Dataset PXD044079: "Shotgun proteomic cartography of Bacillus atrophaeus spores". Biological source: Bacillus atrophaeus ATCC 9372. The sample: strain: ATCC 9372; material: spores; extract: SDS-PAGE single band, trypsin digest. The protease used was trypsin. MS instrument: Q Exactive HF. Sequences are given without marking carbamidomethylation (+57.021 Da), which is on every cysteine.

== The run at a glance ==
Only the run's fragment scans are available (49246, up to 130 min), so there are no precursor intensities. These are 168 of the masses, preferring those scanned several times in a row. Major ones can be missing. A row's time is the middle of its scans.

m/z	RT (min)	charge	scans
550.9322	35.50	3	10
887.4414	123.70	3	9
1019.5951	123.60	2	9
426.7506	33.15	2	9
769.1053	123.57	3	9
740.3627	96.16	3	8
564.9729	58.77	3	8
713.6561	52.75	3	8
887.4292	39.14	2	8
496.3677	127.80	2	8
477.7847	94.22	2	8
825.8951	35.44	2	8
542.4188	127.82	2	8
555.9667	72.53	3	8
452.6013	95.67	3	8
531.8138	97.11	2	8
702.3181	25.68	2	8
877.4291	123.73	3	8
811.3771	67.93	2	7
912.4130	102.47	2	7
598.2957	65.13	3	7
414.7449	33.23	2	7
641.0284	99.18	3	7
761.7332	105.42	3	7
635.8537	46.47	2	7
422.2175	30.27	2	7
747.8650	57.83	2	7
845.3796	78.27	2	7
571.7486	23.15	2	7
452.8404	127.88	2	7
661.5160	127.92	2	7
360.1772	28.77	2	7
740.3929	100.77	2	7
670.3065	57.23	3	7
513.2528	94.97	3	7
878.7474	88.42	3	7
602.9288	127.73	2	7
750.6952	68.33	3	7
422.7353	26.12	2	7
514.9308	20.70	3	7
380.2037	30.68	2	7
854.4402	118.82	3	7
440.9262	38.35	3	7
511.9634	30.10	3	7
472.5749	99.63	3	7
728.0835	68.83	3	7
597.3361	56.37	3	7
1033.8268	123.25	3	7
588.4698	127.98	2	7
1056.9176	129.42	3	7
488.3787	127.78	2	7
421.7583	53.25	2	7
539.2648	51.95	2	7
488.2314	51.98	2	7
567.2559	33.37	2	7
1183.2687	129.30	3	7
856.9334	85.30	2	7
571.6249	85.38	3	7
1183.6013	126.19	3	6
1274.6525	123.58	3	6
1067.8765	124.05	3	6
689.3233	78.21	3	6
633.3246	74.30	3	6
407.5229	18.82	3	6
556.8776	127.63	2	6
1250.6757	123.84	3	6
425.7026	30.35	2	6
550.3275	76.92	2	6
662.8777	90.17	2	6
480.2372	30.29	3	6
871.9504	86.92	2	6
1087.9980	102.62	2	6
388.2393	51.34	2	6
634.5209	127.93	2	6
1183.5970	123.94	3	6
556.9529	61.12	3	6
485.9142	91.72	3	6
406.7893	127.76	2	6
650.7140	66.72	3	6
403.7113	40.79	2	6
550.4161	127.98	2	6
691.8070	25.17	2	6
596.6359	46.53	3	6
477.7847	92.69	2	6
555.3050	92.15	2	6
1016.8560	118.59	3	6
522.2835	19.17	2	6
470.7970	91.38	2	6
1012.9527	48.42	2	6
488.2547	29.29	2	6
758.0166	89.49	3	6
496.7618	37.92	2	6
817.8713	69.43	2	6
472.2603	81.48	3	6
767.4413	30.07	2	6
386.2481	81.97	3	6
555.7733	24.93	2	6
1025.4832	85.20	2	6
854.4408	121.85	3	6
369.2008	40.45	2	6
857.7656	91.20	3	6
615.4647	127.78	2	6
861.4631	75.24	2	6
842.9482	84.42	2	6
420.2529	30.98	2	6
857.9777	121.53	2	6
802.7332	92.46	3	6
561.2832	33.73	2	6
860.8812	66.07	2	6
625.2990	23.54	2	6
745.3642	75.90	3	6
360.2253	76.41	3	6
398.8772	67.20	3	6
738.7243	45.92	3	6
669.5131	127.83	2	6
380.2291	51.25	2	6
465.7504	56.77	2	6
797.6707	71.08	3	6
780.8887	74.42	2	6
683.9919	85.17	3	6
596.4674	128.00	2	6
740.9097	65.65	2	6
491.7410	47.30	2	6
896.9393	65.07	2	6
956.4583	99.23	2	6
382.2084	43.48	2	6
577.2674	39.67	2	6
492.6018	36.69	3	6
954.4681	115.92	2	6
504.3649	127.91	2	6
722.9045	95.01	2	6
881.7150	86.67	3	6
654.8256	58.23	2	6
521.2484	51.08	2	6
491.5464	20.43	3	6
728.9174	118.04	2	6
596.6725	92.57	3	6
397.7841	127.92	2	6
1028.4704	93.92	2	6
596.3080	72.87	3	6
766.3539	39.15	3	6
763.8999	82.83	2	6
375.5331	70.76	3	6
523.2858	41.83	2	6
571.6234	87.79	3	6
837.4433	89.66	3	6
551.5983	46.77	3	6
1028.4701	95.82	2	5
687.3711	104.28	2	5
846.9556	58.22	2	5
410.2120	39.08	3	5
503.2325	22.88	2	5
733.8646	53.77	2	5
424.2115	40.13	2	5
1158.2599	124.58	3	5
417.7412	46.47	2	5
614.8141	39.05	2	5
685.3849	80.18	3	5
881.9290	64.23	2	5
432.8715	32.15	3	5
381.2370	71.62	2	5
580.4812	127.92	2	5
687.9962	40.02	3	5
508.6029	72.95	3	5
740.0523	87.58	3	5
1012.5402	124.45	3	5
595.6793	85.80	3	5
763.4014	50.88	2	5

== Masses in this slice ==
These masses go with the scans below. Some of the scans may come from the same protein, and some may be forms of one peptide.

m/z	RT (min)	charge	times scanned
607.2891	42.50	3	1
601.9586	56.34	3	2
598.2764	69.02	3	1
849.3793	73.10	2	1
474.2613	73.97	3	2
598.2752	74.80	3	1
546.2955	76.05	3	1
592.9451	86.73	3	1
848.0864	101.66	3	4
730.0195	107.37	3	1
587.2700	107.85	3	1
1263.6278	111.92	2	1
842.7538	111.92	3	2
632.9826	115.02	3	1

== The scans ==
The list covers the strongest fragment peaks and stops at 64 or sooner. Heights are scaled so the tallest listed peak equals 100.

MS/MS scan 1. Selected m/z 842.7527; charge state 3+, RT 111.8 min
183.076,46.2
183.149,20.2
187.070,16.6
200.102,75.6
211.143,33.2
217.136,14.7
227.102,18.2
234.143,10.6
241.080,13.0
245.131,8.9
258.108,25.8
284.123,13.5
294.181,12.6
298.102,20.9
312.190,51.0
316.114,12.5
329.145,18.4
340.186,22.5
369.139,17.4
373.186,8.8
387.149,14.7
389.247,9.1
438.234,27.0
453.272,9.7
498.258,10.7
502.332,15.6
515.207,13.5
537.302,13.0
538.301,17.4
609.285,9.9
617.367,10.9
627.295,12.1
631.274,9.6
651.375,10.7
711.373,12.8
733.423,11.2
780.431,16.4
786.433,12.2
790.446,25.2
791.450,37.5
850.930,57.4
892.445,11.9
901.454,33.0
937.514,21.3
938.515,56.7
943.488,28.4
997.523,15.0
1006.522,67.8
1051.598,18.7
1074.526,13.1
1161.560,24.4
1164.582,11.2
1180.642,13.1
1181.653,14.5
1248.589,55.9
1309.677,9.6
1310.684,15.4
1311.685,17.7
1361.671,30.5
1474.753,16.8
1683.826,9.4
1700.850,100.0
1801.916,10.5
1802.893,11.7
Peak labels:
389.247: y3 +NKK
502.332: y4 +L
617.367: y5 +D
780.431: y6 +Y
943.488: y7 +Y
1074.526: y8 +M
1161.560: y9 +S
1248.589: y10 +S
1361.671: y11 +L
1474.753: y12 +L
1700.850: y14 +PE
850.930: y14++
1801.916: y15 +T
901.454: y15++
1006.522: y17++ +PL
200.102: b2 +AQ
329.145: b3 +E
515.207: b5 +GE
1683.826: y14-NH3
892.445: y15-H2O++
997.523: y17-H2O++
183.076: b2-NH3
369.139: b4-NH3
183.149: internal-PL-CO
187.070: internal-EG
211.143: internal-PL
227.102: internal-EP
258.108: internal-QE
284.123: internal-GEP
294.181: internal-PLT-H2O
298.102: internal-EGE-H2O
312.190: internal-PLT
316.114: internal-EGE
340.186: internal-EPL
453.272: internal-PELL
Candidate: AQEGEPLTPELLSSMYYDLNKK (99%)
Source protein: Oligopeptidase F (BATR1942_03410, A0ABM5LV82)

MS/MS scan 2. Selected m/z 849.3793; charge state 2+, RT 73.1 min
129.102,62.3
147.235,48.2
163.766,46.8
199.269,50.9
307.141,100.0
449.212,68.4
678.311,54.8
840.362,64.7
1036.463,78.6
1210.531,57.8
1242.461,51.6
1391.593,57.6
Peak labels:
307.141: y2 +CK
449.212: y4 +AA
1036.463: y9
1391.593: b14
129.102: y1-H2O
840.362: prec-H2O++
Candidate: AGVDMTSPEPIEAACK with a sodium ion in place of a proton (+21.982 Da); the site is not settled (40%)
Source protein: Oligopeptidase F (BATR1942_03410, A0ABM5LV82), if the peptide is right

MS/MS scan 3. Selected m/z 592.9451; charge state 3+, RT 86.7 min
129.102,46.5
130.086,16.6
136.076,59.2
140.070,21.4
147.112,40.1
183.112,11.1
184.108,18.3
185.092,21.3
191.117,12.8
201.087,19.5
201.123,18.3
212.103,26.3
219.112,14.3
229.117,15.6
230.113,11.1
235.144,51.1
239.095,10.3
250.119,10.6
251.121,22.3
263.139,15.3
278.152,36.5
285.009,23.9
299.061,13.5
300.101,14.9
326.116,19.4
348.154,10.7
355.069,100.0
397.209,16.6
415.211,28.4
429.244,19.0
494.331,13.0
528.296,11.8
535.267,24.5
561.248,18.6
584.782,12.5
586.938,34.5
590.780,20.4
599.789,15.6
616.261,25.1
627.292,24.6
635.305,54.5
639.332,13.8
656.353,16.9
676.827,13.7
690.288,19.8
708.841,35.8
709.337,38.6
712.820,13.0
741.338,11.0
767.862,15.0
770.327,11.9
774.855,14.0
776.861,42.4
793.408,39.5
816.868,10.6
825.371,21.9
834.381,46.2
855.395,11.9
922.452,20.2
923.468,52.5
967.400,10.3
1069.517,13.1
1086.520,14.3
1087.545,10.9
Peak labels:
147.112: y1 +K
278.152: y2 +M
415.211: y3 +H
528.296: y4 +I
656.353: y5 +Q
793.408: y6 +H
397.209: y6++
922.452: y7 +E
1069.517: y8 +F
535.267: y8++
599.789: y9++ +E
635.305: y10++ +A
708.841: y11++ +F
230.113: b2 +QT
561.248: b9++
129.102: y1-H2O
130.086: y1-NH3
639.332: y5-NH3
590.780: y9-H2O++
212.103: b2-H2O
690.288: b6-H2O
967.400: b8-NH3
616.261: b10-H2O++
741.338: b12-H2O++
586.938: prec-H2O+++
348.154: internal-FAE
709.337: y11++ 13C
Candidate: QTMFAEFEHQIHMK (99%)
Source protein: Oligopeptidase F (BATR1942_03410, A0ABM5LV82)

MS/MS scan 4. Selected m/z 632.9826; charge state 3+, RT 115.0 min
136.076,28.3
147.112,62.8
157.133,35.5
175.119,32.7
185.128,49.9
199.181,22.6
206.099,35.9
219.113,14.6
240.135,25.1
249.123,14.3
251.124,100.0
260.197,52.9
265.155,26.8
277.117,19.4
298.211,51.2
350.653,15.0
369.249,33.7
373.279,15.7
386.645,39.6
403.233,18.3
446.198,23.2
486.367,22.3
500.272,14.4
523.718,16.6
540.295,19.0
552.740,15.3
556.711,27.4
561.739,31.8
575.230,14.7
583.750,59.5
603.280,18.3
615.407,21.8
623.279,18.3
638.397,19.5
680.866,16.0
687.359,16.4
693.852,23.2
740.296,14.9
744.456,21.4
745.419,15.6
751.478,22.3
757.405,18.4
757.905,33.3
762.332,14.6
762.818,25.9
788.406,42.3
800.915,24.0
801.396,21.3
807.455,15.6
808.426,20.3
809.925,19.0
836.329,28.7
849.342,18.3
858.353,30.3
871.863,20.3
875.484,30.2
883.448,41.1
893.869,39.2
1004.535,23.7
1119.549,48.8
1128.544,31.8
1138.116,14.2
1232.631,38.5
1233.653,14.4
Peak labels:
147.112: y1 +K
260.197: y2 +L
373.279: y3 +L
486.367: y4 +L
615.407: y5 +E
744.456: y6 +E
875.484: y7 +M
1004.535: y8 +E
1119.549: y9 +D
1232.631: y10 +L
680.866: y11++ +K
809.925: y13++ +EE
883.448: y14++ +F
762.818: b12++
800.915: y13-H2O++
801.396: y13-NH3++
251.124: a2
500.272: internal-EEKL
Candidate: MFEEKLDEMEELLLK (99%)
Source protein: Oligopeptidase F (BATR1942_03410, A0ABM5LV82)

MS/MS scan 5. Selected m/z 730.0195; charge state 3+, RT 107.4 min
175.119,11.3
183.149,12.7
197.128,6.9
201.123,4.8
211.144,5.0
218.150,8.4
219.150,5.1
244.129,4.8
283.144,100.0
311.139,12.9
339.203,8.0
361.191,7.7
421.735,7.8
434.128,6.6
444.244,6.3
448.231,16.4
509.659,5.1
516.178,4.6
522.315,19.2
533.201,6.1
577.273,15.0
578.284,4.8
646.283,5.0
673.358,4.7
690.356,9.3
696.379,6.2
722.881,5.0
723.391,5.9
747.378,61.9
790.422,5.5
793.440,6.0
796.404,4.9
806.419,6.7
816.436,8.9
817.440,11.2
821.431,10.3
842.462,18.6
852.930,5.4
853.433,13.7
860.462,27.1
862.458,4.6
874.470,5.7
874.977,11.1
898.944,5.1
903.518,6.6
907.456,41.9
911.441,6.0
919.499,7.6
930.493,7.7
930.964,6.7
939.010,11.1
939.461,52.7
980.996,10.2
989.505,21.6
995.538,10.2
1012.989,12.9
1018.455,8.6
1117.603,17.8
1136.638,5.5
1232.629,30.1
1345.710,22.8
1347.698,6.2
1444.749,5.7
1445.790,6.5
Peak labels:
175.119: y1 +R
448.231: y3 +WS
577.273: y4 +E
690.356: y5 +L
747.378: y6 +G
860.462: y7 +I
989.505: y8 +E
1117.603: y9 +K
1232.629: y10 +D
1345.710: y11 +I
673.358: y11++
796.404: y13++ +M[+15.9949]V
853.433: y14++ +N
939.461: y16++ +GD
1012.989: y17++ +F
311.139: b2 +YF
821.431: y14-CH4SO++
907.456: y16-CH4SO++
980.996: y17-CH4SO++
283.144: a2
244.129: internal-DK
Candidate: YFGDNM[+15.9949]VIDKEIGLEWSR (99%)
Source protein: Oligopeptidase F (BATR1942_03410, A0ABM5LV82)

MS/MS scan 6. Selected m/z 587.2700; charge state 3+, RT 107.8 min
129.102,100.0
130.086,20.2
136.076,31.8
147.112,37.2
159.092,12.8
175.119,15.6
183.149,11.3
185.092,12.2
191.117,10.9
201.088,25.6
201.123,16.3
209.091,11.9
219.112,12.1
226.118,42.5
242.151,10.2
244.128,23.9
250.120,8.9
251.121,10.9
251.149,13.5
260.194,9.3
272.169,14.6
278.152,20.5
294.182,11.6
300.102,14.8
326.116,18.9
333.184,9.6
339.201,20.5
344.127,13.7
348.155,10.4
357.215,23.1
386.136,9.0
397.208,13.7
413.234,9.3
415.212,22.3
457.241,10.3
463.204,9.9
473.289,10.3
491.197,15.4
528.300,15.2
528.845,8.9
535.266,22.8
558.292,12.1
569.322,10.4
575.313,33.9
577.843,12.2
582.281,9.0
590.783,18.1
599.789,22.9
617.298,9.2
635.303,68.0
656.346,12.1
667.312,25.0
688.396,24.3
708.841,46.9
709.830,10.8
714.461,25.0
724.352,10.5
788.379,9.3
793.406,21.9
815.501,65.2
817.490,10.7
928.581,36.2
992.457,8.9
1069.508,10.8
Against scan 3, the neutral mass is about 17.03 Da lighter. Recurring here: that scan's y5, y6, y6++, y8, y8++, y9++, y10++ and y11++.
Peak labels:
147.112: y1 +K
278.152: y2 +M
415.212: y3 +H
528.300: y4 +I
656.346: y5 +Q
793.406: y6 +H
397.208: y6++
1069.508: y8 +FE
535.266: y8++
599.789: y9++ +E
635.303: y10++ +A
708.841: y11++ +F
344.127: b3 +[-17.0265]-QTM
491.197: b4 +F
129.102: y1-H2O
130.086: y1-NH3
590.783: y9-H2O++
326.116: b3-H2O
185.092: a2
348.155: internal-FAE
Candidate: [-17.0265]-QTMFAEFEHQIHMK (99%)
Source protein: Oligopeptidase F (BATR1942_03410, A0ABM5LV82)

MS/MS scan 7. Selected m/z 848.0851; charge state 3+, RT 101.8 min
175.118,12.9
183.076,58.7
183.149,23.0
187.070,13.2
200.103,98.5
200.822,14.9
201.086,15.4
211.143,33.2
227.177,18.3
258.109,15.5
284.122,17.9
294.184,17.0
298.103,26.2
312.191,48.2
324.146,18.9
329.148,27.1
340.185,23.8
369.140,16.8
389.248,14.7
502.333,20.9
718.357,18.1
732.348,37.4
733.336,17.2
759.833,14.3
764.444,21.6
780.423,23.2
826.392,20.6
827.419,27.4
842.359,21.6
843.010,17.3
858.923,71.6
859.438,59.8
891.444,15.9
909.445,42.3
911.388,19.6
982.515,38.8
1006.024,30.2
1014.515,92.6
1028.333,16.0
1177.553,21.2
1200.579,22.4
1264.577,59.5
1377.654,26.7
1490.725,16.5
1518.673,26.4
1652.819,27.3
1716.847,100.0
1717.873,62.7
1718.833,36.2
Compared with scan 1, this peptide measures about 16.00 Da heavier. Recurring here: that scan's b2, b3, y3, y4 and y6. Moved by the same mass, divided by the ion's charge: scan 1's y9 to 1177.553, y10 to 1264.577, y11 to 1377.654, y14 to 1716.847, y14++ to 858.923.
Peak labels:
389.248: y3 +NKK
502.333: y4 +L
780.423: y6 +YD
1177.553: y9 +SM[+15.9949]Y
1264.577: y10 +S
1377.654: y11 +L
1716.847: y14 +PEL
858.923: y14++
909.445: y15++ +T
1014.515: y17++ +PL
200.103: b2 +AQ
329.148: b3 +E
826.392: b8
1200.579: y10-CH4SO
982.515: y17-CH4SO++
183.076: b2-NH3
369.140: b4-NH3
183.149: internal-PL-CO
187.070: internal-EG
211.143: internal-PL
227.177: internal-LL
258.109: internal-QE
284.122: internal-GEP
312.191: internal-PLT
340.185: internal-EPL
Candidate: AQEGEPLTPELLSSM[+15.9949]YYDLNKK (99%)
Source protein: Oligopeptidase F (BATR1942_03410, A0ABM5LV82)

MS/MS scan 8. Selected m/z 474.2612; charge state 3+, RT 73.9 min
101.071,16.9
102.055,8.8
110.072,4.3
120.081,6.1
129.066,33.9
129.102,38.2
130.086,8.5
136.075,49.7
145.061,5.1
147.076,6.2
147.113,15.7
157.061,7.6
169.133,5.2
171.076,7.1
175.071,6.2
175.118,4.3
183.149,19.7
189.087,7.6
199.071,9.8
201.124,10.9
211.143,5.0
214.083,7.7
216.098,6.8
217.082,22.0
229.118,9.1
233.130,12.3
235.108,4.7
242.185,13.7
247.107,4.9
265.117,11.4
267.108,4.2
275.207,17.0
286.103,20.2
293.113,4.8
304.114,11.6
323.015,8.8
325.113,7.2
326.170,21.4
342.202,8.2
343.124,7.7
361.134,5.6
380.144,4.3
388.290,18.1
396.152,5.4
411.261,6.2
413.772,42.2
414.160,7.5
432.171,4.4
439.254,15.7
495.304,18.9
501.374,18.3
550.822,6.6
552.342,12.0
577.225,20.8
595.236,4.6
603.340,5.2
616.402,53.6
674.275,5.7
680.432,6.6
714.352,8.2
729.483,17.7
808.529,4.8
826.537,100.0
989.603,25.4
Peak labels:
147.113: y1 +K
275.207: y2 +K
388.290: y3 +L
501.374: y4 +I
616.402: y5 +D
729.483: y6 +I
826.537: y7 +P
413.772: y7++
989.603: y8 +Y
495.304: y8++
603.340: y10++ +SE
129.066: b2 +AG
216.098: b3 +S
432.171: b5 +SE
595.236: b6 +Y
129.102: y1-H2O
130.086: y1-NH3
808.529: y7-H2O
550.822: y9-H2O++
414.160: b5-H2O
577.225: b6-H2O
674.275: b7-H2O
101.071: a2
145.061: internal-GS
147.076: internal-SS-CO
157.061: internal-SS-H2O
175.071: internal-SS
183.149: internal-PI-CO
189.087: internal-SE-CO
199.071: internal-SE-H2O
201.124: internal-ID-CO
211.143: internal-PI
217.082: internal-SE
229.118: internal-ID
242.185: internal-LK
265.117: internal-EY-CO
286.103: internal-SSE-H2O
293.113: internal-EY
304.114: internal-SSE
326.170: internal-PID
342.202: internal-IDI
361.134: internal-GSSE
380.144: internal-SEY
439.254: internal-PIDI
552.342: internal-PIDIL
680.432: internal-PIDILK
102.055: immonium E
136.075: immonium Y
Candidate: AGSSEYPIDILKK (99%)
Source protein: Oligopeptidase F (BATR1942_03410, A0ABM5LV82)

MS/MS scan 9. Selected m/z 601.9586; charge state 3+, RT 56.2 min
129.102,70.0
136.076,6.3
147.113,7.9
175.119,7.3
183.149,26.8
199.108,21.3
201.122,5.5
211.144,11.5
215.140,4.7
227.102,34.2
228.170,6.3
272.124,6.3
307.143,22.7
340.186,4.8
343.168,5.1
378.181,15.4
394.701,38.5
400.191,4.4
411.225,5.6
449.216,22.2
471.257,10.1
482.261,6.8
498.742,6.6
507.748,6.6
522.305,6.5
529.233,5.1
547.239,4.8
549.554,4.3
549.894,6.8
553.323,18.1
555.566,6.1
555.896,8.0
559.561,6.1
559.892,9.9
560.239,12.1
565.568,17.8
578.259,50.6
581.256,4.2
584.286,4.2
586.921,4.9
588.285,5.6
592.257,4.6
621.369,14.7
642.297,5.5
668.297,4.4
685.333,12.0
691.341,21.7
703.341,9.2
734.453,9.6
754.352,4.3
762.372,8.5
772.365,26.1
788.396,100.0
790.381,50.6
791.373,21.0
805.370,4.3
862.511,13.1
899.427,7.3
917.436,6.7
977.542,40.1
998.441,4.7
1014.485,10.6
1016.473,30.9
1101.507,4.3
Peak labels:
147.113: y1 +K
307.143: y2 +C
378.181: y3 +A
449.216: y4 +A
578.259: y5 +E
691.341: y6 +I
788.396: y7 +P
394.701: y7++
917.436: y8 +E
1014.485: y9 +P
507.748: y9++
471.257: b5
703.341: b7 +MT
790.381: b8 +S
1016.473: b10 +PE
129.102: y1-H2O
899.427: y8-H2O
498.742: y9-H2O++
584.286: b6-H2O
685.333: b7-H2O
343.168: b7-H2O++
772.365: b8-H2O
183.149: internal-PI-CO
199.108: internal-PE-CO
211.144: internal-PI
227.102: internal-PE
272.124: internal-GVD
340.186: internal-EPI
411.225: internal-PIEA
482.261: internal-PIEAA
Candidate: KAGVDMTSPEPIEAACK (99%)
Source protein: Oligopeptidase F (BATR1942_03410, A0ABM5LV82)

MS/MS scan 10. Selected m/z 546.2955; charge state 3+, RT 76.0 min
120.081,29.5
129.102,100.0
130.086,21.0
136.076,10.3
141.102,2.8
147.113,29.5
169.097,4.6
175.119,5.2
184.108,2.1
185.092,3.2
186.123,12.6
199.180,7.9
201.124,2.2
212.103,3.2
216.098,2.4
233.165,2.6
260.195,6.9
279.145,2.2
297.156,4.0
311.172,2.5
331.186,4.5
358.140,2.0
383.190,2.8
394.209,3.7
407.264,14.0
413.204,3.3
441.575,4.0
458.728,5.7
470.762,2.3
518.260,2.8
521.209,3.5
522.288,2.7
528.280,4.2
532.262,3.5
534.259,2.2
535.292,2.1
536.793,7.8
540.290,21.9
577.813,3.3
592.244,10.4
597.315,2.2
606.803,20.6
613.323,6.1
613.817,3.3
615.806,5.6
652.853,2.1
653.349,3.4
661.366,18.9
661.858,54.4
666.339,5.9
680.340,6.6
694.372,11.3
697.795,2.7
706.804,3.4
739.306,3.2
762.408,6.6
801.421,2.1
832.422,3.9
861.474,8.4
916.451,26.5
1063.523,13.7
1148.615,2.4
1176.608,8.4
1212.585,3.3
Peak labels:
147.113: y1 +K
260.195: y2 +L
407.264: y3 +F
522.288: y4 +D
470.762: y7++ +RYV
528.280: y8++ +D
577.813: y9++ +V
613.323: y10++ +A
661.858: y11++ +P
441.575: y11+++
615.806: b11++
129.102: y1-H2O
130.086: y1-NH3
652.853: y11-H2O++
653.349: y11-NH3++
297.156: b3-H2O
394.209: b4-H2O
1212.585: b11-H2O
606.803: b11-H2O++
680.340: b12-H2O++
540.290: prec-H2O+++
141.102: internal-PA-CO
169.097: internal-PA
186.123: internal-GK
383.190: internal-PAVD
120.081: immonium F
136.076: immonium Y
Candidate: EGKPAVDRYVDFLK (99%)
Source protein: Oligopeptidase F (BATR1942_03410, A0ABM5LV82)

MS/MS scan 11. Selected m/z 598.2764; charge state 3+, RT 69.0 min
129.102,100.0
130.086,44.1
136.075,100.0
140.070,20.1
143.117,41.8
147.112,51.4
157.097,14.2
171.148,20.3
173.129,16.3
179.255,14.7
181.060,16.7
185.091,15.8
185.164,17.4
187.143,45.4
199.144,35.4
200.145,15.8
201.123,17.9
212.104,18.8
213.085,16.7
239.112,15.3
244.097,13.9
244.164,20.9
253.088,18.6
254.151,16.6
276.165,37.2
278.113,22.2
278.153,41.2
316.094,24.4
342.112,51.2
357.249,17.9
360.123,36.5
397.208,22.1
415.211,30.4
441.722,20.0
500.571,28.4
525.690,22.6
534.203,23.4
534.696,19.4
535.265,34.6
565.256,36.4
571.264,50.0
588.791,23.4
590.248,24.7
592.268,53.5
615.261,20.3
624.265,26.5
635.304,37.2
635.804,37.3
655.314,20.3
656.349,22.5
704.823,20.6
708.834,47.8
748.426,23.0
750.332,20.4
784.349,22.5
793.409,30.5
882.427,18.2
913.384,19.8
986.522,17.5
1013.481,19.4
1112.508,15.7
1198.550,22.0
Against scan 3, this peptide measures about 15.99 Da heavier. The peaks in common include that scan's y2, y3, y5, y6, y6++, y8++, y10++ and y11++.
Peak labels:
147.112: y1 +K
278.153: y2 +M
415.211: y3 +H
656.349: y5 +QI
793.409: y6 +H
397.208: y6++
535.265: y8++ +FE
1198.550: y9 +E
635.304: y10++ +A
708.834: y11++ +F
129.102: y1-H2O
130.086: y1-NH3
212.104: b2-H2O
213.085: b2-NH3
360.123: b3-NH3
624.265: b10-H2O++
592.268: prec-H2O+++
635.804: y10++ 13C
Candidate: QTM[+15.9949]FAEFEHQIHMK (99%)
Source protein: Oligopeptidase F (BATR1942_03410, A0ABM5LV82)

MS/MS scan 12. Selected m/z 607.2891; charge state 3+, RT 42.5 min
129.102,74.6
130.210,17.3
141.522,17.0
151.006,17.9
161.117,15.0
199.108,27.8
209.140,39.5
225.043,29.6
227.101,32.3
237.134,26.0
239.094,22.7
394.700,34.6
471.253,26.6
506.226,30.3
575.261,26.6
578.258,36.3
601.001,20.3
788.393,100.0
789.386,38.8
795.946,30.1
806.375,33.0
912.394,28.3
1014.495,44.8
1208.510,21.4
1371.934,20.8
Compared with scan 9, this peptide measures about 15.99 Da heavier. The peaks in common include that scan's b5, y5, y7, y7++ and y9. Shifted by that mass: scan 9's b8 to 806.375.
Peak labels:
578.258: y5
788.393: y7 +PI
394.700: y7++
1014.495: y9 +PE
471.253: b5
806.375: b8 +M[+15.9949]TS
129.102: y1-H2O
Candidate: KAGVDM[+15.9949]TSPEPIEAACK (90%)
Source protein: Oligopeptidase F (BATR1942_03410, A0ABM5LV82)

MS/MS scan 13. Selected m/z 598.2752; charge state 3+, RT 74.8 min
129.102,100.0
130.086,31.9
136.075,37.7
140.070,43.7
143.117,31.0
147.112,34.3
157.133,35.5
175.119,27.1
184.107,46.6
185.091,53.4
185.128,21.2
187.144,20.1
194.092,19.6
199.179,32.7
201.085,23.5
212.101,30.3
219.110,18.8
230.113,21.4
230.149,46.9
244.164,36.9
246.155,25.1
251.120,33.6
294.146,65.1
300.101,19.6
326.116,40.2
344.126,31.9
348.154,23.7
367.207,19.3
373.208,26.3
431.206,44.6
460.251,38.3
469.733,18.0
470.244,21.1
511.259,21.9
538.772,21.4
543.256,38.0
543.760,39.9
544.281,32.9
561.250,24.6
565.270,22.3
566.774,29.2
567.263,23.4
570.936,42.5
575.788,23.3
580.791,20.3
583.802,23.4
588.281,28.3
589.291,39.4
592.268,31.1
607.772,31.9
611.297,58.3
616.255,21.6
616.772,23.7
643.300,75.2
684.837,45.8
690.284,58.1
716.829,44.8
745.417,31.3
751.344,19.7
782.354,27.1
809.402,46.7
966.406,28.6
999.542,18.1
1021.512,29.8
Against scan 3, this peptide measures about 15.99 Da heavier. Recurring here: scan 3's b2, b9++ and y1. Shifted by that mass, divided by the ion's charge: that scan's y2 to 294.146, y3 to 431.206, y4 to 544.281, y6 to 809.402, y8++ to 543.256.
Peak labels:
147.112: y1 +K
294.146: y2 +M[+15.9949]
431.206: y3 +H
544.281: y4 +I
809.402: y6 +HQ
469.733: y7++ +E
543.256: y8++ +F
607.772: y9++ +E
643.300: y10++ +A
716.829: y11++ +F
782.354: y12++ +M
230.113: b2 +QT
561.250: b9++
129.102: y1-H2O
130.086: y1-NH3
230.149: y2-CH4SO
367.207: y3-CH4SO
1021.512: y8-CH4SO
511.259: y8-CH4SO++
611.297: y10-CH4SO++
684.837: y11-CH4SO++
212.101: b2-H2O
344.126: b3-NH3
690.284: b6-H2O
966.406: b8-H2O
616.255: b10-H2O++
592.268: prec-H2O+++
348.154: internal-FAE
543.760: y8++ 13C
Candidate: QTMFAEFEHQIHM[+15.9949]K (99%)
Source protein: Oligopeptidase F (BATR1942_03410, A0ABM5LV82)

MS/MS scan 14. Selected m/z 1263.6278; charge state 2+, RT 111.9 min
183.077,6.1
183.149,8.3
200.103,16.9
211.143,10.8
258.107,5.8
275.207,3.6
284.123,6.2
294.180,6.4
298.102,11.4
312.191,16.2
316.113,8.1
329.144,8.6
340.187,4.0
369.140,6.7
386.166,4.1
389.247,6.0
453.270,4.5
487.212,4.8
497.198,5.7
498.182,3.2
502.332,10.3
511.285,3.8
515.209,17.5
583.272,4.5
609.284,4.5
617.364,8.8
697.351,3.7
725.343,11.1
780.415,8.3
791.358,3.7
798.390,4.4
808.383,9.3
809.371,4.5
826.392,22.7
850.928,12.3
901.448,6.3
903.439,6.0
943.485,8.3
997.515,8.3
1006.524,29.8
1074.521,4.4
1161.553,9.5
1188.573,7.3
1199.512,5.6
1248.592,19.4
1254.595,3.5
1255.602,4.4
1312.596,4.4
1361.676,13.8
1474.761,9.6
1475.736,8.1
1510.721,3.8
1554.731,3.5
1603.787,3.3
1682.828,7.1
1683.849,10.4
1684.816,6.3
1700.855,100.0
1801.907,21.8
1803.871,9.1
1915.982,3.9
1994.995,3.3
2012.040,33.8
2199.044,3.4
The same neutral mass as scan 1, in a different charge state and at about the same time. Shared peaks include scan 1's y10, y11, y12, y14, y14++, y15, y15++ and y17++.
Peak labels:
275.207: y2 +KK
389.247: y3 +N
502.332: y4 +L
617.364: y5 +D
780.415: y6 +Y
943.485: y7 +Y
1074.521: y8 +M
1161.553: y9 +S
1248.592: y10 +S
1361.676: y11 +L
1474.761: y12 +L
1603.787: y13 +E
1700.855: y14 +P
850.928: y14++
1801.907: y15 +T
901.448: y15++
2012.040: y17 +PL
1006.524: y17++
200.103: b2 +AQ
329.144: b3 +E
386.166: b4 +G
515.209: b5 +E
725.343: b7 +PL
826.392: b8 +T
1682.828: y14-H2O
1683.849: y14-NH3
1994.995: y17-NH3
997.515: y17-H2O++
183.077: b2-NH3
369.140: b4-NH3
497.198: b5-H2O
498.182: b5-NH3
808.383: b8-H2O
809.371: b8-NH3
487.212: a5
697.351: a7
183.149: internal-PL-CO
211.143: internal-PL
258.107: internal-QE
284.123: internal-GEP
294.180: internal-PLT-H2O
298.102: internal-EGE-H2O
312.191: internal-PLT
316.113: internal-EGE
340.187: internal-EPL
453.270: internal-PELL
Candidate: AQEGEPLTPELLSSMYYDLNKK (99%)
Source protein: Oligopeptidase F (BATR1942_03410, A0ABM5LV82)

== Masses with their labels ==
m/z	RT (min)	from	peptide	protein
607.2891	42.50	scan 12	KAGVDM[+15.9949]TSPEPIEAACK	Oligopeptidase F (A0ABM5LV82)
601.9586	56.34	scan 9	KAGVDMTSPEPIEAACK	Oligopeptidase F (A0ABM5LV82)
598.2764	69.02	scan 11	QTM[+15.9949]FAEFEHQIHMK	Oligopeptidase F (A0ABM5LV82)
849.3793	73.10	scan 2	AGVDMTSPEPIEAACK + a sodium ion in place of a proton (+21.982 Da) (site open) (only a guess)	Oligopeptidase F (A0ABM5LV82), if the peptide is right
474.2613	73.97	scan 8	AGSSEYPIDILKK	Oligopeptidase F (A0ABM5LV82)
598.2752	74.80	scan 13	QTMFAEFEHQIHM[+15.9949]K	Oligopeptidase F (A0ABM5LV82)
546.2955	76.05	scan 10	EGKPAVDRYVDFLK	Oligopeptidase F (A0ABM5LV82)
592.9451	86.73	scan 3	QTMFAEFEHQIHMK	Oligopeptidase F (A0ABM5LV82)
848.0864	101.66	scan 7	AQEGEPLTPELLSSM[+15.9949]YYDLNKK	Oligopeptidase F (A0ABM5LV82)
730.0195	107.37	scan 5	YFGDNM[+15.9949]VIDKEIGLEWSR	Oligopeptidase F (A0ABM5LV82)
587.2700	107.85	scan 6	[-17.0265]-QTMFAEFEHQIHMK	Oligopeptidase F (A0ABM5LV82)
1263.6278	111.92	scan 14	AQEGEPLTPELLSSMYYDLNKK	Oligopeptidase F (A0ABM5LV82)
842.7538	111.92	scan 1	AQEGEPLTPELLSSMYYDLNKK	Oligopeptidase F (A0ABM5LV82)
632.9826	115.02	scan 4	MFEEKLDEMEELLLK	Oligopeptidase F (A0ABM5LV82)

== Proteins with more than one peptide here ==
- Scans 1, 3, 4, 5, 6, 7, 8, 9, 10, 11, 12, 13 and 14: 7 peptides of Oligopeptidase F (BATR1942_03410, A0ABM5LV82). These scans cover residues 526-579 and 609-666 of its 670 residues. Scan 2 may belong here too.